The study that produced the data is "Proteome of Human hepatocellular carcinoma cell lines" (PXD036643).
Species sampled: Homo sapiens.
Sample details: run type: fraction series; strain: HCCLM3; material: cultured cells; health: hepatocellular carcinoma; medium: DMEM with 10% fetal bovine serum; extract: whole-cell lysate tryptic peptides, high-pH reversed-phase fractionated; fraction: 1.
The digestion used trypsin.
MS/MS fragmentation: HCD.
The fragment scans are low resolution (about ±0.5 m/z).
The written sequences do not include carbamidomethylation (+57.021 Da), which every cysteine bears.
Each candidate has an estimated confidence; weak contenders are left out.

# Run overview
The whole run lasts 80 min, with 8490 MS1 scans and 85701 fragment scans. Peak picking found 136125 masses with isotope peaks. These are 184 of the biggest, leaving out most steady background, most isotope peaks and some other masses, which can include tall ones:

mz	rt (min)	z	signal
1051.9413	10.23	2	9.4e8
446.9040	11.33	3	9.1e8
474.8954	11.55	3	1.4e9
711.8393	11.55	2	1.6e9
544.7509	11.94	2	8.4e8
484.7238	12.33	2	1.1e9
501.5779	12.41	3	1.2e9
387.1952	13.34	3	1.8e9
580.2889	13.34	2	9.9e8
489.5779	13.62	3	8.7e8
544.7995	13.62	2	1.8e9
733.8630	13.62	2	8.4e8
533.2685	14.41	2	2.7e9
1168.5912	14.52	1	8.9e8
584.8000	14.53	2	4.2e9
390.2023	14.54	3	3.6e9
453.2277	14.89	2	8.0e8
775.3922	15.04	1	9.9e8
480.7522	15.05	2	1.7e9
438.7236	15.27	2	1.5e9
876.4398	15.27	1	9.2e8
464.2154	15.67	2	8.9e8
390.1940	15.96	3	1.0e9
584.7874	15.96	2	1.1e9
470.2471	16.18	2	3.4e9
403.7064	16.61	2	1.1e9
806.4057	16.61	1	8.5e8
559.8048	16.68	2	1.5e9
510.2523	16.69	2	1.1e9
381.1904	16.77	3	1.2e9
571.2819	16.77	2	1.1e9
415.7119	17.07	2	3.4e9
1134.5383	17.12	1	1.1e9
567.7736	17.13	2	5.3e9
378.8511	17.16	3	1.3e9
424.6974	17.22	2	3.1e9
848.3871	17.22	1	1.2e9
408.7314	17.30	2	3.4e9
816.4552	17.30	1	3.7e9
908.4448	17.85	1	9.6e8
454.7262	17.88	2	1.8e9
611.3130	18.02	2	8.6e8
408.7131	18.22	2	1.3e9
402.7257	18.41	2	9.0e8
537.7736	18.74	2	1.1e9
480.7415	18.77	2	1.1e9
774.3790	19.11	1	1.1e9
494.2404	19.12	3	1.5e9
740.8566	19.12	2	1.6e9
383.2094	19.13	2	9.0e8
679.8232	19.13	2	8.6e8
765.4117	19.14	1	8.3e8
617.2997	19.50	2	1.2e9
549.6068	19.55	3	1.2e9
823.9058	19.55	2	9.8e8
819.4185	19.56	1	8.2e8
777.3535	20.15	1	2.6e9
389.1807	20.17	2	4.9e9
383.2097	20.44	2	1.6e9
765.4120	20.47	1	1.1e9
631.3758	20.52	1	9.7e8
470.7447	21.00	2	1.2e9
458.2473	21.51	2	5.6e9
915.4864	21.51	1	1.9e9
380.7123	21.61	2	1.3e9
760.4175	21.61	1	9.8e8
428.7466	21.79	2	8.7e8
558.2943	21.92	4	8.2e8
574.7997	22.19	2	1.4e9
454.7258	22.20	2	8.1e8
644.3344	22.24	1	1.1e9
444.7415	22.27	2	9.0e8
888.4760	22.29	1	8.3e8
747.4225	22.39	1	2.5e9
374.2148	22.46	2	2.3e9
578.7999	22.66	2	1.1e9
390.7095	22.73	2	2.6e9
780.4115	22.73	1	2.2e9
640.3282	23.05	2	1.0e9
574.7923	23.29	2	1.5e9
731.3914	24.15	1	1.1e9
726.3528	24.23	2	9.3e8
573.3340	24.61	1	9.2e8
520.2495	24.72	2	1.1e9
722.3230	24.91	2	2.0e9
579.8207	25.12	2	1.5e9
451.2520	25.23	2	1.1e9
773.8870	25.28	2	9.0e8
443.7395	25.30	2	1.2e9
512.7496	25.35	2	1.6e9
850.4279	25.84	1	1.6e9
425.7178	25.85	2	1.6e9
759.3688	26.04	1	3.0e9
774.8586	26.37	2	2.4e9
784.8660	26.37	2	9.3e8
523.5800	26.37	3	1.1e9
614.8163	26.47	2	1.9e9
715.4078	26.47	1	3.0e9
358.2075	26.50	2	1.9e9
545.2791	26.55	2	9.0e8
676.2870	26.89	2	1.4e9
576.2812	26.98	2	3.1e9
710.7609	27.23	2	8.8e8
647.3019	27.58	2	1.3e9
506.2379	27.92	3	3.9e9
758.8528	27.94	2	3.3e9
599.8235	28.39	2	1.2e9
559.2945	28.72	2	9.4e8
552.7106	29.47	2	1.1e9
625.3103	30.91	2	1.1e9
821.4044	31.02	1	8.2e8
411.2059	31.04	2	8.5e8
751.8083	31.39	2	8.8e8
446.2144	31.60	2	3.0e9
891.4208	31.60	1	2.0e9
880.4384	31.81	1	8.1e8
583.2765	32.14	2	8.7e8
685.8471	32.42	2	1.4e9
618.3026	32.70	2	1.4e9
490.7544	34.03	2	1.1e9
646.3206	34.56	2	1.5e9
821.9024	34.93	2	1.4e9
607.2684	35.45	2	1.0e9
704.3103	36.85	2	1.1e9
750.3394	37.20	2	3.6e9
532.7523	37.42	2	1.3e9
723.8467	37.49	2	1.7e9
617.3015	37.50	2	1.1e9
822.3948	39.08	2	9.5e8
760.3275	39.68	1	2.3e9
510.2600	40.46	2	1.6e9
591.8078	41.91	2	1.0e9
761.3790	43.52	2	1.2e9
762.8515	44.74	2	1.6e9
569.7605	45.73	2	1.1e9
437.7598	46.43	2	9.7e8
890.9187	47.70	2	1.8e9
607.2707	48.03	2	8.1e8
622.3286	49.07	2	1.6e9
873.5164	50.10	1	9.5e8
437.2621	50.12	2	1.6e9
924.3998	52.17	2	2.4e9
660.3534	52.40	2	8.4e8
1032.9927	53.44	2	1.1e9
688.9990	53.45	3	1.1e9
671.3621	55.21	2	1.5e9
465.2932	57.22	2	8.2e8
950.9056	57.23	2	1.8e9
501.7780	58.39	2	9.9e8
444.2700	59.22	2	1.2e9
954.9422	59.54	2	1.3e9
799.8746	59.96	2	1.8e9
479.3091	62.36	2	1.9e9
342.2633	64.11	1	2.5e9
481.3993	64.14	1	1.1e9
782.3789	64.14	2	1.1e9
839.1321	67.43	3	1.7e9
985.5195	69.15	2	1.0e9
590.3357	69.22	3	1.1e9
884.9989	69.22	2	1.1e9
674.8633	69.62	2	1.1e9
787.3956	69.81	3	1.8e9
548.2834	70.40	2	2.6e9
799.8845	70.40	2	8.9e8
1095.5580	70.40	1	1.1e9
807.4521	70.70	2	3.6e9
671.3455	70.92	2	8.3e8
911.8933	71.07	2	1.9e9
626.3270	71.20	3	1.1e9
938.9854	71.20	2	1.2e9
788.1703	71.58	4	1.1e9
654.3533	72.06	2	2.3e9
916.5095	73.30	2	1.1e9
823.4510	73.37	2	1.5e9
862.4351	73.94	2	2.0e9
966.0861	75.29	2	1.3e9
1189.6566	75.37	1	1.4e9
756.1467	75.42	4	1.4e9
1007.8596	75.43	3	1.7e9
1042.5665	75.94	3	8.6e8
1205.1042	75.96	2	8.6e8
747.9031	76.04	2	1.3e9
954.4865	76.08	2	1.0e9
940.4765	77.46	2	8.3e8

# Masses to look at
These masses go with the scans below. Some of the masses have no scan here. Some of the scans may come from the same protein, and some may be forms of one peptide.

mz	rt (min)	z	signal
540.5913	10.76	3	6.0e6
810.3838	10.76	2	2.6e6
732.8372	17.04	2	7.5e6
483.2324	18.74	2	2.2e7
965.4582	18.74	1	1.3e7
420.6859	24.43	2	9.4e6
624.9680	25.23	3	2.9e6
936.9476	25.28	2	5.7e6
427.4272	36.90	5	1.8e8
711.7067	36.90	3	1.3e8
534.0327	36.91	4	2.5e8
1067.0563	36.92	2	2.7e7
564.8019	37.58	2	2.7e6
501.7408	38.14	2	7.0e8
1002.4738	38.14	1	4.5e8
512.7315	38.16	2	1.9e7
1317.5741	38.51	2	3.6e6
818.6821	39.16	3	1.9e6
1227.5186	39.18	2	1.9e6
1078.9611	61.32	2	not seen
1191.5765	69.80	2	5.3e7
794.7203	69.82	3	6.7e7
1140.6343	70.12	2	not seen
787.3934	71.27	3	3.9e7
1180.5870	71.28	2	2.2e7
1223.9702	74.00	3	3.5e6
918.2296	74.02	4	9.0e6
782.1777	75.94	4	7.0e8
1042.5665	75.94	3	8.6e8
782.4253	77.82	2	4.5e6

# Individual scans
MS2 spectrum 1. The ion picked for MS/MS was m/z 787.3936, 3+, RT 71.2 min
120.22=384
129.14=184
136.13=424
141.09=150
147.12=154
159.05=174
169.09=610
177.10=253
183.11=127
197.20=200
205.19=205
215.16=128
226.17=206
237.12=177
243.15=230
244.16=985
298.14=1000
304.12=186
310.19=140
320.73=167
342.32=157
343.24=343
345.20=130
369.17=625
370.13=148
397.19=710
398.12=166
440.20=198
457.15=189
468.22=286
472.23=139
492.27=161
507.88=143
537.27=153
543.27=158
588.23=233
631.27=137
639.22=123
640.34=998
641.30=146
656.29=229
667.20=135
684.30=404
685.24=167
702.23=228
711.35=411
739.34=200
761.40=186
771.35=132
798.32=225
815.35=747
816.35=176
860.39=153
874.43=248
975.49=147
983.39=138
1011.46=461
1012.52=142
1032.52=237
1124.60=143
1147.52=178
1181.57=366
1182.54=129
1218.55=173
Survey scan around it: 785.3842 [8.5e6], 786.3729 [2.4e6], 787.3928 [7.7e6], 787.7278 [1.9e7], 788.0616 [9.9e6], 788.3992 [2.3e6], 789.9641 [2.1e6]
Likeliest peptide: LNDGHFMPVLGFGTYAPAEVPK, probability 0.99
Source protein: Aldo-keto reductase family 1 member C1 (AKR1C1, Q04828) (or a close relative)
What each peak is: 147.12 [y_1]; 244.16 [y_2]; 343.24 [y_3]; 472.23 [y_4]; 543.27 [y_5]; 640.34 [y_6]; 320.73 [y_6(2+)]; 711.35 [y_7]; 874.43 [y_8]; 975.49 [y_9]; 1032.52 [y_10]; 537.27 [b_5]; 684.30 [b_6]; 815.35 [b_7]; 1011.46 [b_9]; 1181.57 [b_11]; 129.14 [y_1-18]; 226.17 [y_2-18]; 798.32 [b_7-17]; 120.22 [F immonium]; 136.13 [Y immonium]; 641.30 [y_6+i]; 685.24 [b_6+i]; 816.35 [b_7+i]; 1012.52 [b_9+i]; 1182.54 [b_11+i]

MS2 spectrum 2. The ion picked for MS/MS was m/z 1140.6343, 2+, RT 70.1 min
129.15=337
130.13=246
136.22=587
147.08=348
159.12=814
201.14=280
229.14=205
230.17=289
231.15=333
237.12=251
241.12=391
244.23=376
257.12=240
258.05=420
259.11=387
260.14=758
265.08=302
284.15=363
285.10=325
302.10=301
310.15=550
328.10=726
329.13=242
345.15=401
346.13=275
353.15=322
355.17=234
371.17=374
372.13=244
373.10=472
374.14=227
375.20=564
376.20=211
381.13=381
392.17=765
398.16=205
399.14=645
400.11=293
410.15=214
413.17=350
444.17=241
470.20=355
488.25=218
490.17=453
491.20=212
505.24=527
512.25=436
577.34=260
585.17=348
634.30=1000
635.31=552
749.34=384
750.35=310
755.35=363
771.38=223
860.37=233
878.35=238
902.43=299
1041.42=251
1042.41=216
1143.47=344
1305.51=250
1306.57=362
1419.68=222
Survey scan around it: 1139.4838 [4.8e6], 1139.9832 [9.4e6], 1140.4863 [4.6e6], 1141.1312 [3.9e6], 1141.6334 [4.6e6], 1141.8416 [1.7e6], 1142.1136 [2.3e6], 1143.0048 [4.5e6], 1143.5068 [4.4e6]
Likeliest peptide: DLYLIHFPVSVKPGEEVIPK, probability 0.90
Source protein: Aldo-keto reductase family 1 member C1 (AKR1C1, Q04828) (or a close relative)
What each peak is: 147.08 [y_1]; 244.23 [y_2]; 585.17 [y_5]; 771.38 [y_7]; 229.14 [b_2]; 392.17 [b_3]; 505.24 [b_4]; 755.35 [b_6]; 902.43 [b_7]; 129.15 [y_1-18]; 488.25 [b_4-17]; 201.14 [a_2]; 136.22 [Y immonium]

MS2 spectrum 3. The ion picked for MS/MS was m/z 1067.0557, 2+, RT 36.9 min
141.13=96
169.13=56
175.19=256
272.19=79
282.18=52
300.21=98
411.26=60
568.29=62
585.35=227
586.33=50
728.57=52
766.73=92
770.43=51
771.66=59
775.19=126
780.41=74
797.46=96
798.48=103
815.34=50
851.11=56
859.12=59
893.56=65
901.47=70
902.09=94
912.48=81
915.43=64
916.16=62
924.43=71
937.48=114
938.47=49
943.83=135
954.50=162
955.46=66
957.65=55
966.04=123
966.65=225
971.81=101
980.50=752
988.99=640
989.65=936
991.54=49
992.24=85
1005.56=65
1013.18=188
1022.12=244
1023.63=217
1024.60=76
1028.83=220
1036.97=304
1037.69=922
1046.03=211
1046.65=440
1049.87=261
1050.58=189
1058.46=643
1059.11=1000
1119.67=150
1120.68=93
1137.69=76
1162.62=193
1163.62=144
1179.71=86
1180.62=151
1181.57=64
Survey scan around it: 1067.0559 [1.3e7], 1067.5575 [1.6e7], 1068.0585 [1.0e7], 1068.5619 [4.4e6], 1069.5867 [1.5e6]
Likeliest peptide: LWCNSHRPELVRPALER, probability 0.99
Source protein: Aldo-keto reductase family 1 member C1 (AKR1C1, Q04828)
What each peak is: 175.19 [y_1]; 585.35 [y_5]; 1179.71 [y_10]; 300.21 [b_2]; 798.48 [b_6]; 954.50 [b_7]; 1180.62 [b_9]; 775.19 [b_12(2+)]; 980.50 [b_16(2+)]; 568.29 [y_5-17]; 282.18 [b_2-18]; 780.41 [b_6-18]; 937.48 [b_7-17]; 272.19 [a_2]; 770.43 [a_6]; 1162.62 [b_9-18 or y_10-17]; 1058.46 [p-18(2+)]; 586.33 [y_5+i]; 938.47 [b_7-17+i]; 955.46 [b_7+i]; 1181.57 [b_9+i]

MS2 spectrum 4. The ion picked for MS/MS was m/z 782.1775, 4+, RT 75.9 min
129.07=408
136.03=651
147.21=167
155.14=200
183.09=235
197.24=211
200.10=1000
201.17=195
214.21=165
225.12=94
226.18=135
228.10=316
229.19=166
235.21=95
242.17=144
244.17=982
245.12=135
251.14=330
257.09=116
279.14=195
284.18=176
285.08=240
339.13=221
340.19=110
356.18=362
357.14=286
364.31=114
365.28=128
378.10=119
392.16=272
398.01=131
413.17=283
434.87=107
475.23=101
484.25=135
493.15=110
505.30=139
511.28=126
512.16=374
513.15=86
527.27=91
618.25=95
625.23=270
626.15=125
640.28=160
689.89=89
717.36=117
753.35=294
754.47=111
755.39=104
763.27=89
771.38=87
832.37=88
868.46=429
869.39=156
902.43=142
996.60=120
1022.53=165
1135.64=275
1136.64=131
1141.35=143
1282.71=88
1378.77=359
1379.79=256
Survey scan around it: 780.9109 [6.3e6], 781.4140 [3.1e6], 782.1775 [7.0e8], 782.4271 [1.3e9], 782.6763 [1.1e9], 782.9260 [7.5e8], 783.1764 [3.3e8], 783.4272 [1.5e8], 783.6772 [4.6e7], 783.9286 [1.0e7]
Compared with scan 2, this peptide measures about 845.43 Da heavier. The peaks in common include scan 2's y_1, y_2 and y_7.
Likeliest peptide: NLQLDYVDLYLIHFPVSVKPGEEVIPK, probability 0.90
Source protein: Aldo-keto reductase family 1 member C1 (AKR1C1, Q04828) (or a close relative)
What each peak is: 147.21 [y_1]; 244.17 [y_2]; 771.38 [y_7]; 868.46 [y_8]; 434.87 [y_8(2+)]; 996.60 [y_9]; 1378.77 [y_13]; 689.89 [y_13(2+)]; 763.27 [y_14(2+)]; 832.37 [y_15(2+)]; 228.10 [b_2]; 356.18 [b_3]; 129.07 [y_1-18]; 226.18 [y_2-18]; 200.10 [a_2]; 339.13 [b_3-17 or y_3-18]; 753.35 [y_7-18 or b_19(3+)]; 136.03 [Y immonium]; 869.39 [y_8+i]; 1379.79 [y_13+i]

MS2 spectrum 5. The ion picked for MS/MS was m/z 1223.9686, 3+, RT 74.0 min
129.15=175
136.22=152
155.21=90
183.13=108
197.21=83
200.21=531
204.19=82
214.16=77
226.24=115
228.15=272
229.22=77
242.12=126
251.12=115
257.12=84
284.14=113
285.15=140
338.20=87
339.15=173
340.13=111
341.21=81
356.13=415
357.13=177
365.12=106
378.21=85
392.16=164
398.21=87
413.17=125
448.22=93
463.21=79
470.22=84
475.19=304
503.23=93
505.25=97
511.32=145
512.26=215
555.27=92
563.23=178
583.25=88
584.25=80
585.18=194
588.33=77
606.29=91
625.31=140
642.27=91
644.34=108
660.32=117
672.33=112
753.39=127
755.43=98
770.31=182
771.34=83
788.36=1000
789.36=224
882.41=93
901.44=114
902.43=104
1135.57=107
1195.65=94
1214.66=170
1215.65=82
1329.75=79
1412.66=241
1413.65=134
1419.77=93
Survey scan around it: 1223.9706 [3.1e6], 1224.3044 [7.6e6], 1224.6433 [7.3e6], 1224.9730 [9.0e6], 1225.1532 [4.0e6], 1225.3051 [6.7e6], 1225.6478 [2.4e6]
Against scan 4, the neutral mass is about 544.20 Da heavier. Shared peaks include that scan's b_2 and b_3. Moved by the same mass: scan 4's y_2 to 788.36 (y_7 here), y_8 to 1412.66 (y_13 here).
Likeliest peptide: NLQLDYVDLYLIHFPVSVKPGEEVIPKDEN[+0.9840]GK, probability 0.85; else something else, probability 0.15
Source protein: Aldo-keto reductase family 1 member C1 (AKR1C1, Q04828) (or a close relative)
What each peak is: 204.19 [y_2]; 448.22 [y_4]; 563.23 [y_5]; 788.36 [y_7]; 901.44 [y_8]; 1412.66 [y_13]; 228.15 [b_2]; 356.13 [b_3]; 129.15 [y_1-18]; 770.31 [y_7-18]; 338.20 [b_3-18]; 339.15 [b_3-17]; 200.21 [a_2]; 789.36 [y_7+i]; 1413.65 [y_13+i]

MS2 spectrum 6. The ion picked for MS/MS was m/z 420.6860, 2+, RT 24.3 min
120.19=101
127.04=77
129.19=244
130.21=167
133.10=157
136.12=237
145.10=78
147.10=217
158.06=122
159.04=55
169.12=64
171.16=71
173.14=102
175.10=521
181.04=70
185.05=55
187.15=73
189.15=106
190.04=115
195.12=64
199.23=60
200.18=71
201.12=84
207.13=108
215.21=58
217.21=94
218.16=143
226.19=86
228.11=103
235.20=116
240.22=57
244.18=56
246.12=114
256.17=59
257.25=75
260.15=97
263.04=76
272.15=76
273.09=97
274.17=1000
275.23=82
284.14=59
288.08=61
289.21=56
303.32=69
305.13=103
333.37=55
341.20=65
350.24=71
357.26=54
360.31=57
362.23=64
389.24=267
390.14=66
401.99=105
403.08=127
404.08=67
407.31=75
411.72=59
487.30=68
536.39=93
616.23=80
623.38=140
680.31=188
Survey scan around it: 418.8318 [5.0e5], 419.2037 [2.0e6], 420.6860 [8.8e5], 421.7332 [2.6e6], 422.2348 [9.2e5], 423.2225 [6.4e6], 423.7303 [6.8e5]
Likeliest peptide: CGSFDVR, probability 0.99
Source protein: ATP-dependent RNA helicase DHX30 (DHX30, Q7L2E3)
What each peak is: 175.10 [y_1]; 274.17 [y_2]; 389.24 [y_3]; 536.39 [y_4]; 623.38 [y_5]; 680.31 [y_6]; 218.16 [b_2]; 305.13 [b_3]; 256.17 [y_2-18]; 257.25 [y_2-17]; 133.10 [a_1]; 190.04 [a_2]; 411.72 [p-18(2+)]; 120.19 [F immonium]; 390.14 [y_3+i]

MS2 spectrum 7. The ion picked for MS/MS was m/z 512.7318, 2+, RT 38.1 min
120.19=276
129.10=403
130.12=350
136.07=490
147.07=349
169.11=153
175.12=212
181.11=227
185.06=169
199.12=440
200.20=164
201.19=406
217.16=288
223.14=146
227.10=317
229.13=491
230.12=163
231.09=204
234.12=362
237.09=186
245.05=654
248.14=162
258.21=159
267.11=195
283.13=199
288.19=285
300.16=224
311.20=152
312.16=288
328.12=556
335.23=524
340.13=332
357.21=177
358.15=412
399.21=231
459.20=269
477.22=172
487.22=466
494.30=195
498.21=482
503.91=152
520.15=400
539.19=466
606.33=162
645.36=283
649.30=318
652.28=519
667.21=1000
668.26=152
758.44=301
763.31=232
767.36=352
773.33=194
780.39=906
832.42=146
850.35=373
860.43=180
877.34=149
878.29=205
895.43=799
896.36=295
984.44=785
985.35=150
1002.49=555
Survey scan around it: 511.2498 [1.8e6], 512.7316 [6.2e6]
Likeliest peptide: none found

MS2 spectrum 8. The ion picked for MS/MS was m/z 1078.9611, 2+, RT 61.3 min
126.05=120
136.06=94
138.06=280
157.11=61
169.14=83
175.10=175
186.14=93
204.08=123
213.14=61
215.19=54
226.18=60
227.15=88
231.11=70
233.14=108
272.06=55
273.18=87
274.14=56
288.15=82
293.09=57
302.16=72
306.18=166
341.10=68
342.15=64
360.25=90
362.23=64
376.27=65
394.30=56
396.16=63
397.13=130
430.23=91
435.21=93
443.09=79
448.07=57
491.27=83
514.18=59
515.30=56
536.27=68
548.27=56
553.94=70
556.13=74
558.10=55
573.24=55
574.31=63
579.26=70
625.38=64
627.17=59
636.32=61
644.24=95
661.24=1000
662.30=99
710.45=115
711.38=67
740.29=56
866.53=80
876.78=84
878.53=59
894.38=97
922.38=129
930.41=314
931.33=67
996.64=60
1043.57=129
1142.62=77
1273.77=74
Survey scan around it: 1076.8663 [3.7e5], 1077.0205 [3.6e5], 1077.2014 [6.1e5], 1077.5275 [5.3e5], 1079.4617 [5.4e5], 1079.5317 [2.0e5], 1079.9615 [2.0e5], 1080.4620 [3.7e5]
Likeliest peptide: TMYETEEMVIPGDPEEMR, probability 0.99
Source protein: Autophagy-related protein 2 homolog A (ATG2A, Q2TAZ0)
What each peak is: 175.10 [y_1]; 306.18 [y_2]; 435.21 [y_3]; 661.24 [y_5]; 930.41 [y_8]; 1043.57 [y_9]; 1142.62 [y_10]; 233.14 [b_2]; 396.16 [b_3]; 157.11 [y_1-18]; 288.15 [y_2-18]; 644.24 [y_5-17]; 215.19 [b_2-18]; 136.06 [Y immonium]; 662.30 [y_5+i]; 931.33 [y_8+i]

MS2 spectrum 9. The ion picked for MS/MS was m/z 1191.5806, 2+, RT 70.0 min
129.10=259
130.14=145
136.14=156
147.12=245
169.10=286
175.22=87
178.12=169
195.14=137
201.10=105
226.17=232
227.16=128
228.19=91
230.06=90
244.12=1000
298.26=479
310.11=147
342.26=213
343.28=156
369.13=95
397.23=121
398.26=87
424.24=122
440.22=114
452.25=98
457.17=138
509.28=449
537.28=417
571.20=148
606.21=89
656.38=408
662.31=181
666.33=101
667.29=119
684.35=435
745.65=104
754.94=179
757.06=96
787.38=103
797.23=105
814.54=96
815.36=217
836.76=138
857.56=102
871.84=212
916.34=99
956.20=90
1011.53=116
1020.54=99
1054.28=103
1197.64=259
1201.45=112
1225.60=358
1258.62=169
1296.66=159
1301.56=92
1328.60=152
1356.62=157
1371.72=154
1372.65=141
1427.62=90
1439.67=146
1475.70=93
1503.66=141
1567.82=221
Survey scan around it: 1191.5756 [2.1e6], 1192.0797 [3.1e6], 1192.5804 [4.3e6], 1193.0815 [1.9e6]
Likeliest peptide: no reliable match

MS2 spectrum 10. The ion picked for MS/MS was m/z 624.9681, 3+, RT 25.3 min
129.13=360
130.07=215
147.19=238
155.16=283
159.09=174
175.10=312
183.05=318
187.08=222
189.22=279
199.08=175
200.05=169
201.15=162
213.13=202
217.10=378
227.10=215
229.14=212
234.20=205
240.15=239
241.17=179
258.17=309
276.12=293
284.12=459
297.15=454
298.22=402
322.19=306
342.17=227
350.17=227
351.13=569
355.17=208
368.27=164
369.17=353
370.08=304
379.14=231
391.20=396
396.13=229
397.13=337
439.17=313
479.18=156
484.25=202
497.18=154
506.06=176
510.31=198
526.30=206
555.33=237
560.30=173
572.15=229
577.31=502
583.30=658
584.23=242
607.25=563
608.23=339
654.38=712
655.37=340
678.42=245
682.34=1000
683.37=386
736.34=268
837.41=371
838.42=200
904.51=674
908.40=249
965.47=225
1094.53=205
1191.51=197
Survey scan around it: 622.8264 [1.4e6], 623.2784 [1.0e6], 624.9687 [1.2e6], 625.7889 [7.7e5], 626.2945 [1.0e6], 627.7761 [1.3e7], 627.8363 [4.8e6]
Likeliest peptide: RPETVVPGEATETDSER, probability 0.99
Source protein: Biogenesis of lysosome-related organelles complex 1 subunit 3 (BLOC1S3, Q6QNY0)
What each peak is: 175.10 [y_1]; 391.20 [y_3]; 506.06 [y_4]; 607.25 [y_5]; 736.34 [y_6]; 837.41 [y_7]; 908.40 [y_8]; 1094.53 [y_10]; 1191.51 [y_11]; 484.25 [b_4]; 583.30 [b_5]; 682.34 [b_6]; 342.17 [b_6(2+)]; 965.47 [b_9]; 560.30 [b_11-18(2+)]; 129.13 [a_1]; 355.17 [a_3]; 555.33 [a_5]; 584.23 [b_5+i]; 683.37 [b_6+i]; 838.42 [y_7+i]

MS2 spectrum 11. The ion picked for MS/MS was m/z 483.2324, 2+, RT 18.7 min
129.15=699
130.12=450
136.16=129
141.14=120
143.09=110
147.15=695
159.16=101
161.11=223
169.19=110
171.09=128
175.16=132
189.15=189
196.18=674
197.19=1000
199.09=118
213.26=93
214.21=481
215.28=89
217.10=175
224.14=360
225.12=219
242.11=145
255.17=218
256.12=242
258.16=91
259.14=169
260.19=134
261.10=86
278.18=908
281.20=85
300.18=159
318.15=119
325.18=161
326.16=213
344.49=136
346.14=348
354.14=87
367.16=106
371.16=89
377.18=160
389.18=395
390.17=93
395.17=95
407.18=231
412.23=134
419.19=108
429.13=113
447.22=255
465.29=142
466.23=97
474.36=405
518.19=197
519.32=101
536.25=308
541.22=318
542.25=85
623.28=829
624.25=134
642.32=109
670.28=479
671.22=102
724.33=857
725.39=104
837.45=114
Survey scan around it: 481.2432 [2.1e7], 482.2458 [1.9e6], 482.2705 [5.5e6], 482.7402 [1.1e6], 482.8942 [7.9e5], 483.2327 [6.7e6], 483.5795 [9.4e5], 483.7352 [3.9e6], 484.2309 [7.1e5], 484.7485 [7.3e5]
Likeliest peptide: QLTSEEMK, probability 0.99
Source protein: Aldo-keto reductase family 1 member C1 (AKR1C1, Q04828) (or a close relative)
What each peak is: 147.15 [y_1]; 278.18 [y_2]; 407.18 [y_3]; 536.25 [y_4]; 623.28 [y_5]; 724.33 [y_6]; 837.45 [y_7]; 419.19 [y_7(2+)]; 242.11 [b_2]; 129.15 [y_1-18]; 518.19 [y_4-18]; 224.14 [b_2-18]; 325.18 [b_3-18]; 326.16 [b_3-17]; 412.23 [b_4-18]; 670.28 [b_6-18]; 214.21 [a_2]; 474.36 [p-18(2+)]; 624.25 [y_5+i]; 671.22 [b_6-18+i]; 725.39 [y_6+i]

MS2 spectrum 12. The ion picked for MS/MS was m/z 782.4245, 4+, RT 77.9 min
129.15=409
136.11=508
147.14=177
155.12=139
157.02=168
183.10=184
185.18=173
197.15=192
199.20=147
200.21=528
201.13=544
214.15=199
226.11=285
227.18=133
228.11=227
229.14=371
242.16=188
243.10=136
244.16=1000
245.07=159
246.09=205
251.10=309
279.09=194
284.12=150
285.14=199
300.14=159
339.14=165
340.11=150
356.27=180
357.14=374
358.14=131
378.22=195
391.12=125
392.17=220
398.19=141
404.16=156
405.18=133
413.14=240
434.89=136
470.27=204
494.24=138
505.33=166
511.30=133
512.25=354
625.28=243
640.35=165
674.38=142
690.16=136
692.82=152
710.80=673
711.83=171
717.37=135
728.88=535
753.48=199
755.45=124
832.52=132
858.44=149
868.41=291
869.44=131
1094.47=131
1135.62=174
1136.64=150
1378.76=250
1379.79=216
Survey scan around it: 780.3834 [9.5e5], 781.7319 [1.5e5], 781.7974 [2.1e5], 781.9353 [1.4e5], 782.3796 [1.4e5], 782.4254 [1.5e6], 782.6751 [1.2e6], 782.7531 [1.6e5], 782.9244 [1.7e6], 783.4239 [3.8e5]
Likeliest peptide: NLQLDYVDLYLIHFPVSVKPGEEVIPK picked at isotope +1, probability 0.40; else N[+0.9840]LQLDYVDLYLIHFPVSVKPGEEVIPK, probability 0.15; else something else, probability 0.45
Source protein: Aldo-keto reductase family 1 member C1 (AKR1C1, Q04828) (or a close relative), if the peptide is right
What each peak is (first sequence): 147.14 [y_1]; 244.16 [y_2]; 357.14 [y_3]; 229.14 [y_4(2+)]; 868.41 [y_8]; 434.89 [y_8(2+)]; 1378.76 [y_13]; 690.16 [y_13(2+)]; 228.11 [b_2]; 356.27 [b_3]; 129.15 [y_1-18]; 226.11 [y_2-18]; 200.21 [a_2]; 339.14 [b_3-17 or y_3-18]; 753.48 [y_7-18 or b_19(3+)]; 136.11 [Y immonium]; 358.14 [y_3+i]; 869.44 [y_8+i]; 1379.79 [y_13+i]

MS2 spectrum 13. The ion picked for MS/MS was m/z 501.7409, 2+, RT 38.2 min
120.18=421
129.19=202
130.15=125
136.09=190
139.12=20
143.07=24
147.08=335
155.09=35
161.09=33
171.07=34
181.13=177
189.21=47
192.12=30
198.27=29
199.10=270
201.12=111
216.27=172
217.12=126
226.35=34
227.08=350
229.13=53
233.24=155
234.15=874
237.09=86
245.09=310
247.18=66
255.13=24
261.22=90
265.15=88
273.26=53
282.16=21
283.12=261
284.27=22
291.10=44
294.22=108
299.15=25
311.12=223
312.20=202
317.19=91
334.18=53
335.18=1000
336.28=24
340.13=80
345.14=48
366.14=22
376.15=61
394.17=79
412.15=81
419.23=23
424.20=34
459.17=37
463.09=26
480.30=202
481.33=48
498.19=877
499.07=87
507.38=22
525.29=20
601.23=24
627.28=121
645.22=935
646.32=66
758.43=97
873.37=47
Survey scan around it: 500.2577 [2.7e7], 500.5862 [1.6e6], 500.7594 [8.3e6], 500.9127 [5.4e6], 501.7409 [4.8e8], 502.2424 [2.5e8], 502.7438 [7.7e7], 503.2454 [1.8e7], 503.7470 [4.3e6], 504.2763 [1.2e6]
Likeliest peptide: EDIFYTSK, probability 0.99
Source protein: Aldo-keto reductase family 1 member C1 (AKR1C1, Q04828) (or a close relative)
What each peak is: 147.08 [y_1]; 234.15 [y_2]; 335.18 [y_3]; 498.19 [y_4]; 645.22 [y_5]; 758.43 [y_6]; 873.37 [y_7]; 245.09 [b_2]; 129.19 [y_1-18]; 317.19 [y_3-18]; 480.30 [y_4-18]; 627.28 [y_5-18]; 227.08 [b_2-18]; 340.13 [b_3-18]; 120.18 [F immonium]; 136.09 [Y immonium]; 481.33 [y_4-18+i]; 499.07 [y_4+i]; 646.32 [y_5+i]

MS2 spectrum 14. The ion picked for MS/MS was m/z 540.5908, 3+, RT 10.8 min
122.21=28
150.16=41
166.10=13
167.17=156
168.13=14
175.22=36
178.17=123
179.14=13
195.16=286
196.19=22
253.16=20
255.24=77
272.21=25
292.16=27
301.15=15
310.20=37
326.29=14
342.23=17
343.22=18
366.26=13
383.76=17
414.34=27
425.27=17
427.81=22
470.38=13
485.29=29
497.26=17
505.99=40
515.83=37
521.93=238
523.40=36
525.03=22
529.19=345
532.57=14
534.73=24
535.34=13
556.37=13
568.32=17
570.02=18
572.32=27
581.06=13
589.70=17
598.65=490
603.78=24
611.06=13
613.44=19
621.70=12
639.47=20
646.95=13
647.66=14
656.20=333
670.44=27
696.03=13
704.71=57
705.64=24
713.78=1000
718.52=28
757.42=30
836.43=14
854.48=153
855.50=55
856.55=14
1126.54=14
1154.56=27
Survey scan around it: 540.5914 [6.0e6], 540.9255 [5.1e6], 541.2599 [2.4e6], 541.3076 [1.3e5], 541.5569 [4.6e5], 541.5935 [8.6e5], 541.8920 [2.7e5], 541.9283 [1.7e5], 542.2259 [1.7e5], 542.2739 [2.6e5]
Likeliest peptide: GHDDGQRPSGGAAAAPR, probability 0.99
Source protein: Tumor suppressor ARF (CDKN2A, Q8N726)
What each peak is: 175.22 [y_1]; 272.21 [y_2]; 414.34 [y_4]; 485.29 [y_5]; 670.44 [y_8]; 757.42 [y_9]; 854.48 [y_10]; 427.81 [y_10(2+)]; 505.99 [y_11(2+)]; 598.65 [y_13(2+)]; 656.20 [y_14(2+)]; 713.78 [y_15(2+)]; 521.93 [y_16(3+)]; 195.16 [b_2]; 310.20 [b_3]; 603.78 [b_13(2+)]; 255.24 [y_2-17]; 178.17 [b_2-17]; 292.16 [b_3-18]; 167.17 [a_2]; 534.73 [p-18(3+)]; 855.50 [y_10+i]

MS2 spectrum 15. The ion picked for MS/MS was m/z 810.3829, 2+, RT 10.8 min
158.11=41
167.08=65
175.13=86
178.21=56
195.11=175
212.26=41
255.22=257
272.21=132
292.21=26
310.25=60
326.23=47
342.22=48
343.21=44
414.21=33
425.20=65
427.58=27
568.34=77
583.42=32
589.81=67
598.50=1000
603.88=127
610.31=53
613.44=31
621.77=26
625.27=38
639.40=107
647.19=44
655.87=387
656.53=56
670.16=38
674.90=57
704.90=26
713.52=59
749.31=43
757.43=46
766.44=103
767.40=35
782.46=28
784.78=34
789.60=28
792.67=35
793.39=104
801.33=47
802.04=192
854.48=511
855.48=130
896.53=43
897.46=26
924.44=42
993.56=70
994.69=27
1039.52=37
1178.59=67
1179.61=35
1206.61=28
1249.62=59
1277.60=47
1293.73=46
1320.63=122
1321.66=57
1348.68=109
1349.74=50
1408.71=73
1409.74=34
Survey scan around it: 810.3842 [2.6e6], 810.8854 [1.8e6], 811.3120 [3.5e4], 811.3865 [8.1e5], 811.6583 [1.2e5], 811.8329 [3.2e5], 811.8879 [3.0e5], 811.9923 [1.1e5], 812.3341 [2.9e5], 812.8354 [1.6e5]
Same neutral mass as scan 14, in a different charge state and at about the same time. Shared peaks include scan 14's y_1, y_2, y_4, y_9, y_10, y_13(2+), y_14(2+) and y_15(2+).
Likeliest peptide: GHDDGQRPSGGAAAAPR, probability 0.99
Source protein: Tumor suppressor ARF (CDKN2A, Q8N726)
What each peak is: 175.13 [y_1]; 272.21 [y_2]; 343.21 [y_3]; 414.21 [y_4]; 613.44 [y_7]; 757.43 [y_9]; 854.48 [y_10]; 598.50 [y_13(2+)]; 655.87 [y_14(2+)]; 713.52 [y_15(2+)]; 195.11 [b_2]; 310.25 [b_3]; 425.20 [b_4]; 610.31 [b_6]; 766.44 [b_7]; 1206.61 [b_13]; 603.88 [b_13(2+)]; 1277.60 [b_14]; 639.40 [b_14(2+)]; 1348.68 [b_15]; 158.11 [y_1-17]; 255.22 [y_2-17]; 326.23 [y_3-17]; 993.56 [y_11-17]; 1293.73 [y_14-17]; 1408.71 [y_15-17]; 292.21 [b_3-18]; 749.31 [b_7-17]; 167.08 [a_2]; 1249.62 [a_14]; 1320.63 [a_15]; 767.40 [b_7+i]; 855.48 [y_10+i]; 994.69 [y_11-17+i]; 1349.74 [b_15+i]; 1409.74 [y_15-17+i]

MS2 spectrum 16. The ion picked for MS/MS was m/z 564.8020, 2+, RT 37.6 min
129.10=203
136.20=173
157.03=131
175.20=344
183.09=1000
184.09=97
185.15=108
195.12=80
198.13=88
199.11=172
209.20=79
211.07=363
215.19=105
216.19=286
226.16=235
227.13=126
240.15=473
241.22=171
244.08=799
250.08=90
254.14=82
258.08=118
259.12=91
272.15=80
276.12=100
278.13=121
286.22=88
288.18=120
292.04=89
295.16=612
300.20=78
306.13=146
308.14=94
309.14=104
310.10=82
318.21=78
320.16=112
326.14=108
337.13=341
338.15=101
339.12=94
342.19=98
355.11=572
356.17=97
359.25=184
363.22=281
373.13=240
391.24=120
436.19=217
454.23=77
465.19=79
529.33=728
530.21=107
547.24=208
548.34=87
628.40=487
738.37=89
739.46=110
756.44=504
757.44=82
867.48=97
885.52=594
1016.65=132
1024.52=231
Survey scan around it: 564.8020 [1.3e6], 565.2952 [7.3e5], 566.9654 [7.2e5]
Likeliest peptide: NEEQVGLAIR, probability 0.99
Source protein: Aldo-keto reductase family 1 member C1 (AKR1C1, Q04828) (or a close relative)
What each peak is: 175.20 [y_1]; 288.18 [y_2]; 359.25 [y_3]; 529.33 [y_5]; 628.40 [y_6]; 756.44 [y_7]; 885.52 [y_8]; 244.08 [b_2]; 373.13 [b_3]; 157.03 [y_1-18]; 342.19 [y_3-17]; 454.23 [y_4-18]; 739.46 [y_7-17]; 867.48 [y_8-18]; 226.16 [b_2-18]; 355.11 [b_3-18]; 216.19 [a_2]; 530.21 [y_5+i]; 757.44 [y_7+i]

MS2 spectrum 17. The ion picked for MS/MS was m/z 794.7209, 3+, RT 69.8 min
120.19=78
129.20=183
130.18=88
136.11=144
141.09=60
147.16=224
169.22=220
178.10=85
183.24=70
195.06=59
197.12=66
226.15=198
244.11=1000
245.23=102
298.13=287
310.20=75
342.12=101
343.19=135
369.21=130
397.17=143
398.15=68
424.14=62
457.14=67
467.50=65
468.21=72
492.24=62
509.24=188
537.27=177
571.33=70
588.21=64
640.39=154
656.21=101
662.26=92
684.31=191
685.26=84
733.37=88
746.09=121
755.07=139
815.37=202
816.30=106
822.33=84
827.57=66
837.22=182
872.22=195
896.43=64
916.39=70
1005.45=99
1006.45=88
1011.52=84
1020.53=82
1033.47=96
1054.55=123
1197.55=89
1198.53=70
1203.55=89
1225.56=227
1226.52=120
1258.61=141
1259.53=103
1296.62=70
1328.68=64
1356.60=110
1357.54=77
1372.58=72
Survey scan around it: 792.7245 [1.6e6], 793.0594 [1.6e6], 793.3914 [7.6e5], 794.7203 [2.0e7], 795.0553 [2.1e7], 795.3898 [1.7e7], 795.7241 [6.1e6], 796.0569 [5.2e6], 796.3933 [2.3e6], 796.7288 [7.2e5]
Against scan 1, this peptide measures about 21.98 Da heavier. The peaks in common include scan 1's b_5, b_6, b_7, b_9, y_1 and y_2. Moved by the same mass: scan 1's y_6 to 662.26, y_7 to 733.37, y_8 to 896.43, y_10 to 1054.55.
Likeliest peptide: LNDGHFMPVLGFGTYAPAEVPK, carrying a sodium ion in place of a proton (+21.982 Da) at an undetermined site, probability 0.90
Source protein: Aldo-keto reductase family 1 member C1 (AKR1C1, Q04828) (or a close relative)
What each peak is: 147.16 [y_1]; 244.11 [y_2]; 662.26 [y_6]; 733.37 [y_7]; 896.43 [y_8]; 1054.55 [y_10]; 1258.61 [y_12]; 537.27 [b_5]; 684.31 [b_6]; 815.37 [b_7]; 1011.52 [b_9]; 1328.68 [b_12]; 129.20 [y_1-18]; 226.15 [y_2-18]; 509.24 [a_5]; 343.19 [b_3 or y_3]; 1020.53 [y_19(2+) or b_19(2+)]; 120.19 [F immonium]; 136.11 [Y immonium]; 685.26 [b_6+i]; 816.30 [b_7+i]; 1259.53 [y_12+i]

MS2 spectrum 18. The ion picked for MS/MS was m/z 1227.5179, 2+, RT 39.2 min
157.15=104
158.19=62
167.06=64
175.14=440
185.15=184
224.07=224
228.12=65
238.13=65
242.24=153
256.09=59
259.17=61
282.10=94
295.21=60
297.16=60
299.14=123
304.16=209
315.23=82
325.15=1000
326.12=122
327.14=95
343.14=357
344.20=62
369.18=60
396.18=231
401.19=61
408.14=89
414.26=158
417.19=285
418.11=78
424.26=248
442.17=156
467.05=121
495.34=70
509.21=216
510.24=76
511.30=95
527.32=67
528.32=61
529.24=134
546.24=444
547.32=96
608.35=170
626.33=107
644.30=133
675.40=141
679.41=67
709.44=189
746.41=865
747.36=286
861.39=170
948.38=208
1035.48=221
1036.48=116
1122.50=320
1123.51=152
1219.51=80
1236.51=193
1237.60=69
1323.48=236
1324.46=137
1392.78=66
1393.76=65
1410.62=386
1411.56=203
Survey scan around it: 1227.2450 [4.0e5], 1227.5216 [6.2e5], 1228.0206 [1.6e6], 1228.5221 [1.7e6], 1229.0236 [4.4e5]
Likeliest peptide: [+42.0106]-AAPSGTVSDSESSNSSSDAEELER, probability 0.99
Source protein: Protein CUSTOS (CUSTOS, Q96C57)
What each peak is: 175.14 [y_1]; 304.16 [y_2]; 417.19 [y_3]; 546.24 [y_4]; 675.40 [y_5]; 746.41 [y_6]; 861.39 [y_7]; 948.38 [y_8]; 1035.48 [y_9]; 1122.50 [y_10]; 1236.51 [y_11]; 1323.48 [y_12]; 1410.62 [y_13]; 185.15 [b_2]; 282.10 [b_3]; 369.18 [b_4]; 527.32 [b_6]; 626.33 [b_7]; 529.24 [y_4-17]; 167.06 [b_2-18]; 408.14 [b_5-18]; 509.21 [b_6-18]; 608.35 [b_7-18]; 157.15 [y_1-18 or a_2]; 418.11 [y_3+i]; 547.32 [y_4+i]; 747.36 [y_6+i]; 1036.48 [y_9+i]; 1123.51 [y_10+i]; 1237.60 [y_11+i]; 1324.46 [y_12+i]; 1411.56 [y_13+i]

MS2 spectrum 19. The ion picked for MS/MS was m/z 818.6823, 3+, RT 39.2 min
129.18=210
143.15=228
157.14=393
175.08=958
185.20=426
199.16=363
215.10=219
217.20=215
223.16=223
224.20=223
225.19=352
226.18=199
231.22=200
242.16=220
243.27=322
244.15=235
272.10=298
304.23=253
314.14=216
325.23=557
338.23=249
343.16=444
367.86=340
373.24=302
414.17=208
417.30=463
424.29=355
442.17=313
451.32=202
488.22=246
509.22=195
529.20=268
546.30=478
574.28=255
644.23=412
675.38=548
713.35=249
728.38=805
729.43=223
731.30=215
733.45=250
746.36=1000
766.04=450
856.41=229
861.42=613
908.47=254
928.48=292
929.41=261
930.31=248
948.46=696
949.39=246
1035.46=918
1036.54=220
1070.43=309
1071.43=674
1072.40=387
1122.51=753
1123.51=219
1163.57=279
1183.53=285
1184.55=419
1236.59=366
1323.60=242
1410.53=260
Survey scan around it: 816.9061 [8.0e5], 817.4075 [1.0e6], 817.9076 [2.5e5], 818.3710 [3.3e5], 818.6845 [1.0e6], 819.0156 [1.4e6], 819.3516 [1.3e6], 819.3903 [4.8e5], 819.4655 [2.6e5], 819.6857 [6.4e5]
Same neutral mass as scan 18, at another charge and at about the same time. Shared peaks include that scan's y_6, y_7, y_8, y_9, y_10, y_11, y_12 and y_13.
Likeliest peptide: [+42.0106]-AAPSGTVSDSESSNSSSDAEELER, probability 0.99
Source protein: Protein CUSTOS (CUSTOS, Q96C57)
What each peak is: 175.08 [y_1]; 304.23 [y_2]; 417.30 [y_3]; 546.30 [y_4]; 675.38 [y_5]; 338.23 [y_5(2+)]; 746.36 [y_6]; 861.42 [y_7]; 948.46 [y_8]; 1035.46 [y_9]; 1122.51 [y_10]; 1236.59 [y_11]; 1323.60 [y_12]; 1410.53 [y_13]; 185.20 [b_2]; 713.35 [b_8]; 529.20 [y_4-17]; 509.22 [b_6-18]; 157.14 [a_2 or y_1-18]; 949.39 [y_8+i]; 1036.54 [y_9+i]; 1123.51 [y_10+i]

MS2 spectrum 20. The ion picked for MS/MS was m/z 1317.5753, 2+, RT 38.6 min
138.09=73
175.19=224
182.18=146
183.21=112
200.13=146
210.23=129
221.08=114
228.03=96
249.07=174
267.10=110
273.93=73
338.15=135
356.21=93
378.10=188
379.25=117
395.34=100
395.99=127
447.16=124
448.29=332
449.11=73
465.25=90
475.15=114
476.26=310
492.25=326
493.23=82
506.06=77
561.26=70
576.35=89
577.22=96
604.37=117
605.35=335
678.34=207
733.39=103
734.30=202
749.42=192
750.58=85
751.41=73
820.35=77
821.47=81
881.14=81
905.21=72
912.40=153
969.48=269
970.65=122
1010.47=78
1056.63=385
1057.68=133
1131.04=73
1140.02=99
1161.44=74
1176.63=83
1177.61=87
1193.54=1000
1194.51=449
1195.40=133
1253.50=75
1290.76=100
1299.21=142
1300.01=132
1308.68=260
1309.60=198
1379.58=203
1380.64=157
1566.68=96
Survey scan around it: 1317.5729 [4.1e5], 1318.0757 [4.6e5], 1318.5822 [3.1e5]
Likeliest peptide: unidentified

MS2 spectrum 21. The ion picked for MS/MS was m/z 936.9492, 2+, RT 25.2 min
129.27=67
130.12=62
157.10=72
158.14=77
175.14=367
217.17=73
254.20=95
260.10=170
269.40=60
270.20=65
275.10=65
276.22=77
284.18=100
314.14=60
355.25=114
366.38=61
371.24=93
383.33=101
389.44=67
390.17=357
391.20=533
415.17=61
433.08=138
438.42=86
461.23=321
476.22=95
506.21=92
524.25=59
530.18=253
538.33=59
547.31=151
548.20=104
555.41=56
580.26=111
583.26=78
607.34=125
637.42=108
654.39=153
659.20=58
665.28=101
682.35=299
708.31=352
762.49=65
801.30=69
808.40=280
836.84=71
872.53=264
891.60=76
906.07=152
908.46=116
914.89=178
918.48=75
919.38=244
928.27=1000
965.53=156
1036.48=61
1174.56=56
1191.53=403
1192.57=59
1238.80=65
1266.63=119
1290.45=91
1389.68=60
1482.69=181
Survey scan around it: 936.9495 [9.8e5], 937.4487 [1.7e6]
Same neutral mass as scan 10, in a different charge state and at about the same time. Shared peaks include scan 10's b_6, b_9, y_1, y_3, y_4, y_5, y_8 and y_11.
Likeliest peptide: RPETVVPGEATETDSER, probability 0.99
Source protein: Biogenesis of lysosome-related organelles complex 1 subunit 3 (BLOC1S3, Q6QNY0)
What each peak is: 175.14 [y_1]; 391.20 [y_3]; 506.21 [y_4]; 607.34 [y_5]; 908.46 [y_8]; 1191.53 [y_11]; 1389.68 [y_13]; 254.20 [b_2]; 383.33 [b_3]; 583.26 [b_5]; 682.35 [b_6]; 965.53 [b_9]; 1036.48 [b_10]; 1266.63 [b_12]; 1482.69 [b_14]; 157.10 [y_1-18]; 158.14 [y_1-17]; 1174.56 [y_11-17]; 665.28 [b_6-17]; 762.49 [b_7-17]; 129.27 [a_1]; 355.25 [a_3]; 555.41 [a_5]; 654.39 [a_6]; 928.27 [p-18(2+)]; 1192.57 [y_11+i]

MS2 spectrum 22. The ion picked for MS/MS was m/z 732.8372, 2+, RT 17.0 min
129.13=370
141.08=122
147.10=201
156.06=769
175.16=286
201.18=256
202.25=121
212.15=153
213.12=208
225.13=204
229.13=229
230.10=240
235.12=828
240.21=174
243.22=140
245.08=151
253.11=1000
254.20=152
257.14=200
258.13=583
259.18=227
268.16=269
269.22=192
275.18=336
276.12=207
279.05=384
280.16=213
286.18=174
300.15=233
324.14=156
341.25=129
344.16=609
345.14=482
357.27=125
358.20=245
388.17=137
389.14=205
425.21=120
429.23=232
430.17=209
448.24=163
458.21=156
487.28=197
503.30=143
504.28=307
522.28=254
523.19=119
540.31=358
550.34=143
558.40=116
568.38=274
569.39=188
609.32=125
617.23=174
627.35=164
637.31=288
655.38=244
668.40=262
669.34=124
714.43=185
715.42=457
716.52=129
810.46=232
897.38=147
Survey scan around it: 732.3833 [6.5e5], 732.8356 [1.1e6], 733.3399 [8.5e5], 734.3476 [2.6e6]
Likeliest peptide: ETSLHSPSNTSAPH, probability 0.99
Source protein: Synaptophysin-like protein 1 (SYPL1, Q16563)
What each peak is: 156.06 [y_1]; 253.11 [y_2]; 324.14 [y_3]; 357.27 [y_7(2+)]; 810.46 [y_8]; 897.38 [y_9]; 668.40 [y_13(2+)]; 568.38 [b_5]; 655.38 [b_6]; 235.12 [y_2-18]; 213.12 [b_2-18]; 300.15 [b_3-18]; 550.34 [b_5-18]; 637.31 [b_6-18]; 540.31 [a_5]; 627.35 [a_6]

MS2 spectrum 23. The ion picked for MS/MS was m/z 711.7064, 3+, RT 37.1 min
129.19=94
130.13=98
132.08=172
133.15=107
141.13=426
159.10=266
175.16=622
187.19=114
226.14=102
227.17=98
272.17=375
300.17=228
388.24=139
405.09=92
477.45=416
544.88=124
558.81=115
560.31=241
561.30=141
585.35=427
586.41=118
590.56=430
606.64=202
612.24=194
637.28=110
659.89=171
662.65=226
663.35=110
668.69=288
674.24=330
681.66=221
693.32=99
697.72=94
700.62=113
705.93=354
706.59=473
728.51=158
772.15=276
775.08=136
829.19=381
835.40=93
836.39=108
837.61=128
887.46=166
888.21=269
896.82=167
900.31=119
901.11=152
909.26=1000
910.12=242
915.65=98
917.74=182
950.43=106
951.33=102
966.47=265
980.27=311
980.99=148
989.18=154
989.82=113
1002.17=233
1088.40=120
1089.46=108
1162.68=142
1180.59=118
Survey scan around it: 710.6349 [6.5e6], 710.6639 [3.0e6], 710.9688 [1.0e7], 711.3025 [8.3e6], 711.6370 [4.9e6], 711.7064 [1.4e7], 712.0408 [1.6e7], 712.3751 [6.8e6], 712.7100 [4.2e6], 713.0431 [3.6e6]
Same neutral mass as scan 3, at another charge and at about the same time. The peaks in common include that scan's b_2, b_9, b_12(2+), b_16(2+), y_1 and y_5.
Likeliest peptide: LWCNSHRPELVRPALER, probability 0.99
Source protein: Aldo-keto reductase family 1 member C1 (AKR1C1, Q04828)
What each peak is: 175.16 [y_1]; 585.35 [y_5]; 477.45 [y_8(2+)]; 590.56 [y_10(2+)]; 668.69 [y_11(2+)]; 837.61 [y_14(2+)]; 558.81 [y_14(3+)]; 917.74 [y_15(2+)]; 612.24 [y_15(3+)]; 674.24 [y_16(3+)]; 300.17 [b_2]; 1180.59 [b_9]; 775.08 [b_12(2+)]; 915.65 [b_15(2+)]; 980.27 [b_16(2+)]; 272.17 [a_2]; 705.93 [p-18(3+)]; 159.10 [W immonium]; 586.41 [y_5+i]

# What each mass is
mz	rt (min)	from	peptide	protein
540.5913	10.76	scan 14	GHDDGQRPSGGAAAAPR	CDKN2A
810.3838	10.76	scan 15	GHDDGQRPSGGAAAAPR	CDKN2A
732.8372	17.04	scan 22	ETSLHSPSNTSAPH	SYPL1
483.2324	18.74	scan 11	QLTSEEMK	AKR1C1 (or a close relative)
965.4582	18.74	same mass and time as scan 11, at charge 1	QLTSEEMK	AKR1C1 (or a close relative)
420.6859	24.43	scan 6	CGSFDVR	DHX30
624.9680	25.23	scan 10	RPETVVPGEATETDSER	BLOC1S3
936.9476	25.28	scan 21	RPETVVPGEATETDSER	BLOC1S3
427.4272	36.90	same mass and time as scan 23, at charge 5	LWCNSHRPELVRPALER	AKR1C1
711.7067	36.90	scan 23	LWCNSHRPELVRPALER	AKR1C1
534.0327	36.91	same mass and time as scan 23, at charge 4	LWCNSHRPELVRPALER	AKR1C1
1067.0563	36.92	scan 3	LWCNSHRPELVRPALER	AKR1C1
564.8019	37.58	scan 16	NEEQVGLAIR	AKR1C1 (or a close relative)
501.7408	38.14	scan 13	EDIFYTSK	AKR1C1 (or a close relative)
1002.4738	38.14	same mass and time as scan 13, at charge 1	EDIFYTSK	AKR1C1 (or a close relative)
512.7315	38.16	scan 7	unassigned	-
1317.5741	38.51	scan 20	unassigned	-
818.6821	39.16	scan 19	[+42.0106]-AAPSGTVSDSESSNSSSDAEELER	CUSTOS
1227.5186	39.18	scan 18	[+42.0106]-AAPSGTVSDSESSNSSSDAEELER	CUSTOS
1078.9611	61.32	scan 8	TMYETEEMVIPGDPEEMR	ATG2A
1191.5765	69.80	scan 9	unassigned	-
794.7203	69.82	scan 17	LNDGHFMPVLGFGTYAPAEVPK plus a sodium ion in place of a proton (+21.982 Da), site not determined	AKR1C1 (or a close relative)
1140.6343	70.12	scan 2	DLYLIHFPVSVKPGEEVIPK	AKR1C1 (or a close relative)
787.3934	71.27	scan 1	LNDGHFMPVLGFGTYAPAEVPK	AKR1C1 (or a close relative)
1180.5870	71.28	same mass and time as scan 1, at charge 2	LNDGHFMPVLGFGTYAPAEVPK	AKR1C1 (or a close relative)
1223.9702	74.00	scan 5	NLQLDYVDLYLIHFPVSVKPGEEVIPKDEN[+0.9840]GK	AKR1C1 (or a close relative)
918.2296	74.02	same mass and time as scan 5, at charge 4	NLQLDYVDLYLIHFPVSVKPGEEVIPKDEN[+0.9840]GK	AKR1C1 (or a close relative)
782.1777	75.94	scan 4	NLQLDYVDLYLIHFPVSVKPGEEVIPK	AKR1C1 (or a close relative)
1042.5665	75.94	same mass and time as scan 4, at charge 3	NLQLDYVDLYLIHFPVSVKPGEEVIPK	AKR1C1 (or a close relative)
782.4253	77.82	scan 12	NLQLDYVDLYLIHFPVSVKPGEEVIPK picked at isotope +1 (only a guess)	AKR1C1 (or a close relative), if the peptide is right

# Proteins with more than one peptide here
- Scans 1, 2, 3, 4, 5, 11, 13, 16, 17 and 23: 8 peptides of Aldo-keto reductase family 1 member C1 (AKR1C1, Q04828). These scans cover residues 10-31, 57-66, 77-101, 105-136 and 287-294 of its 323 residues. 7 of the peptides could also come from a close relative. Scan 12 may belong here too.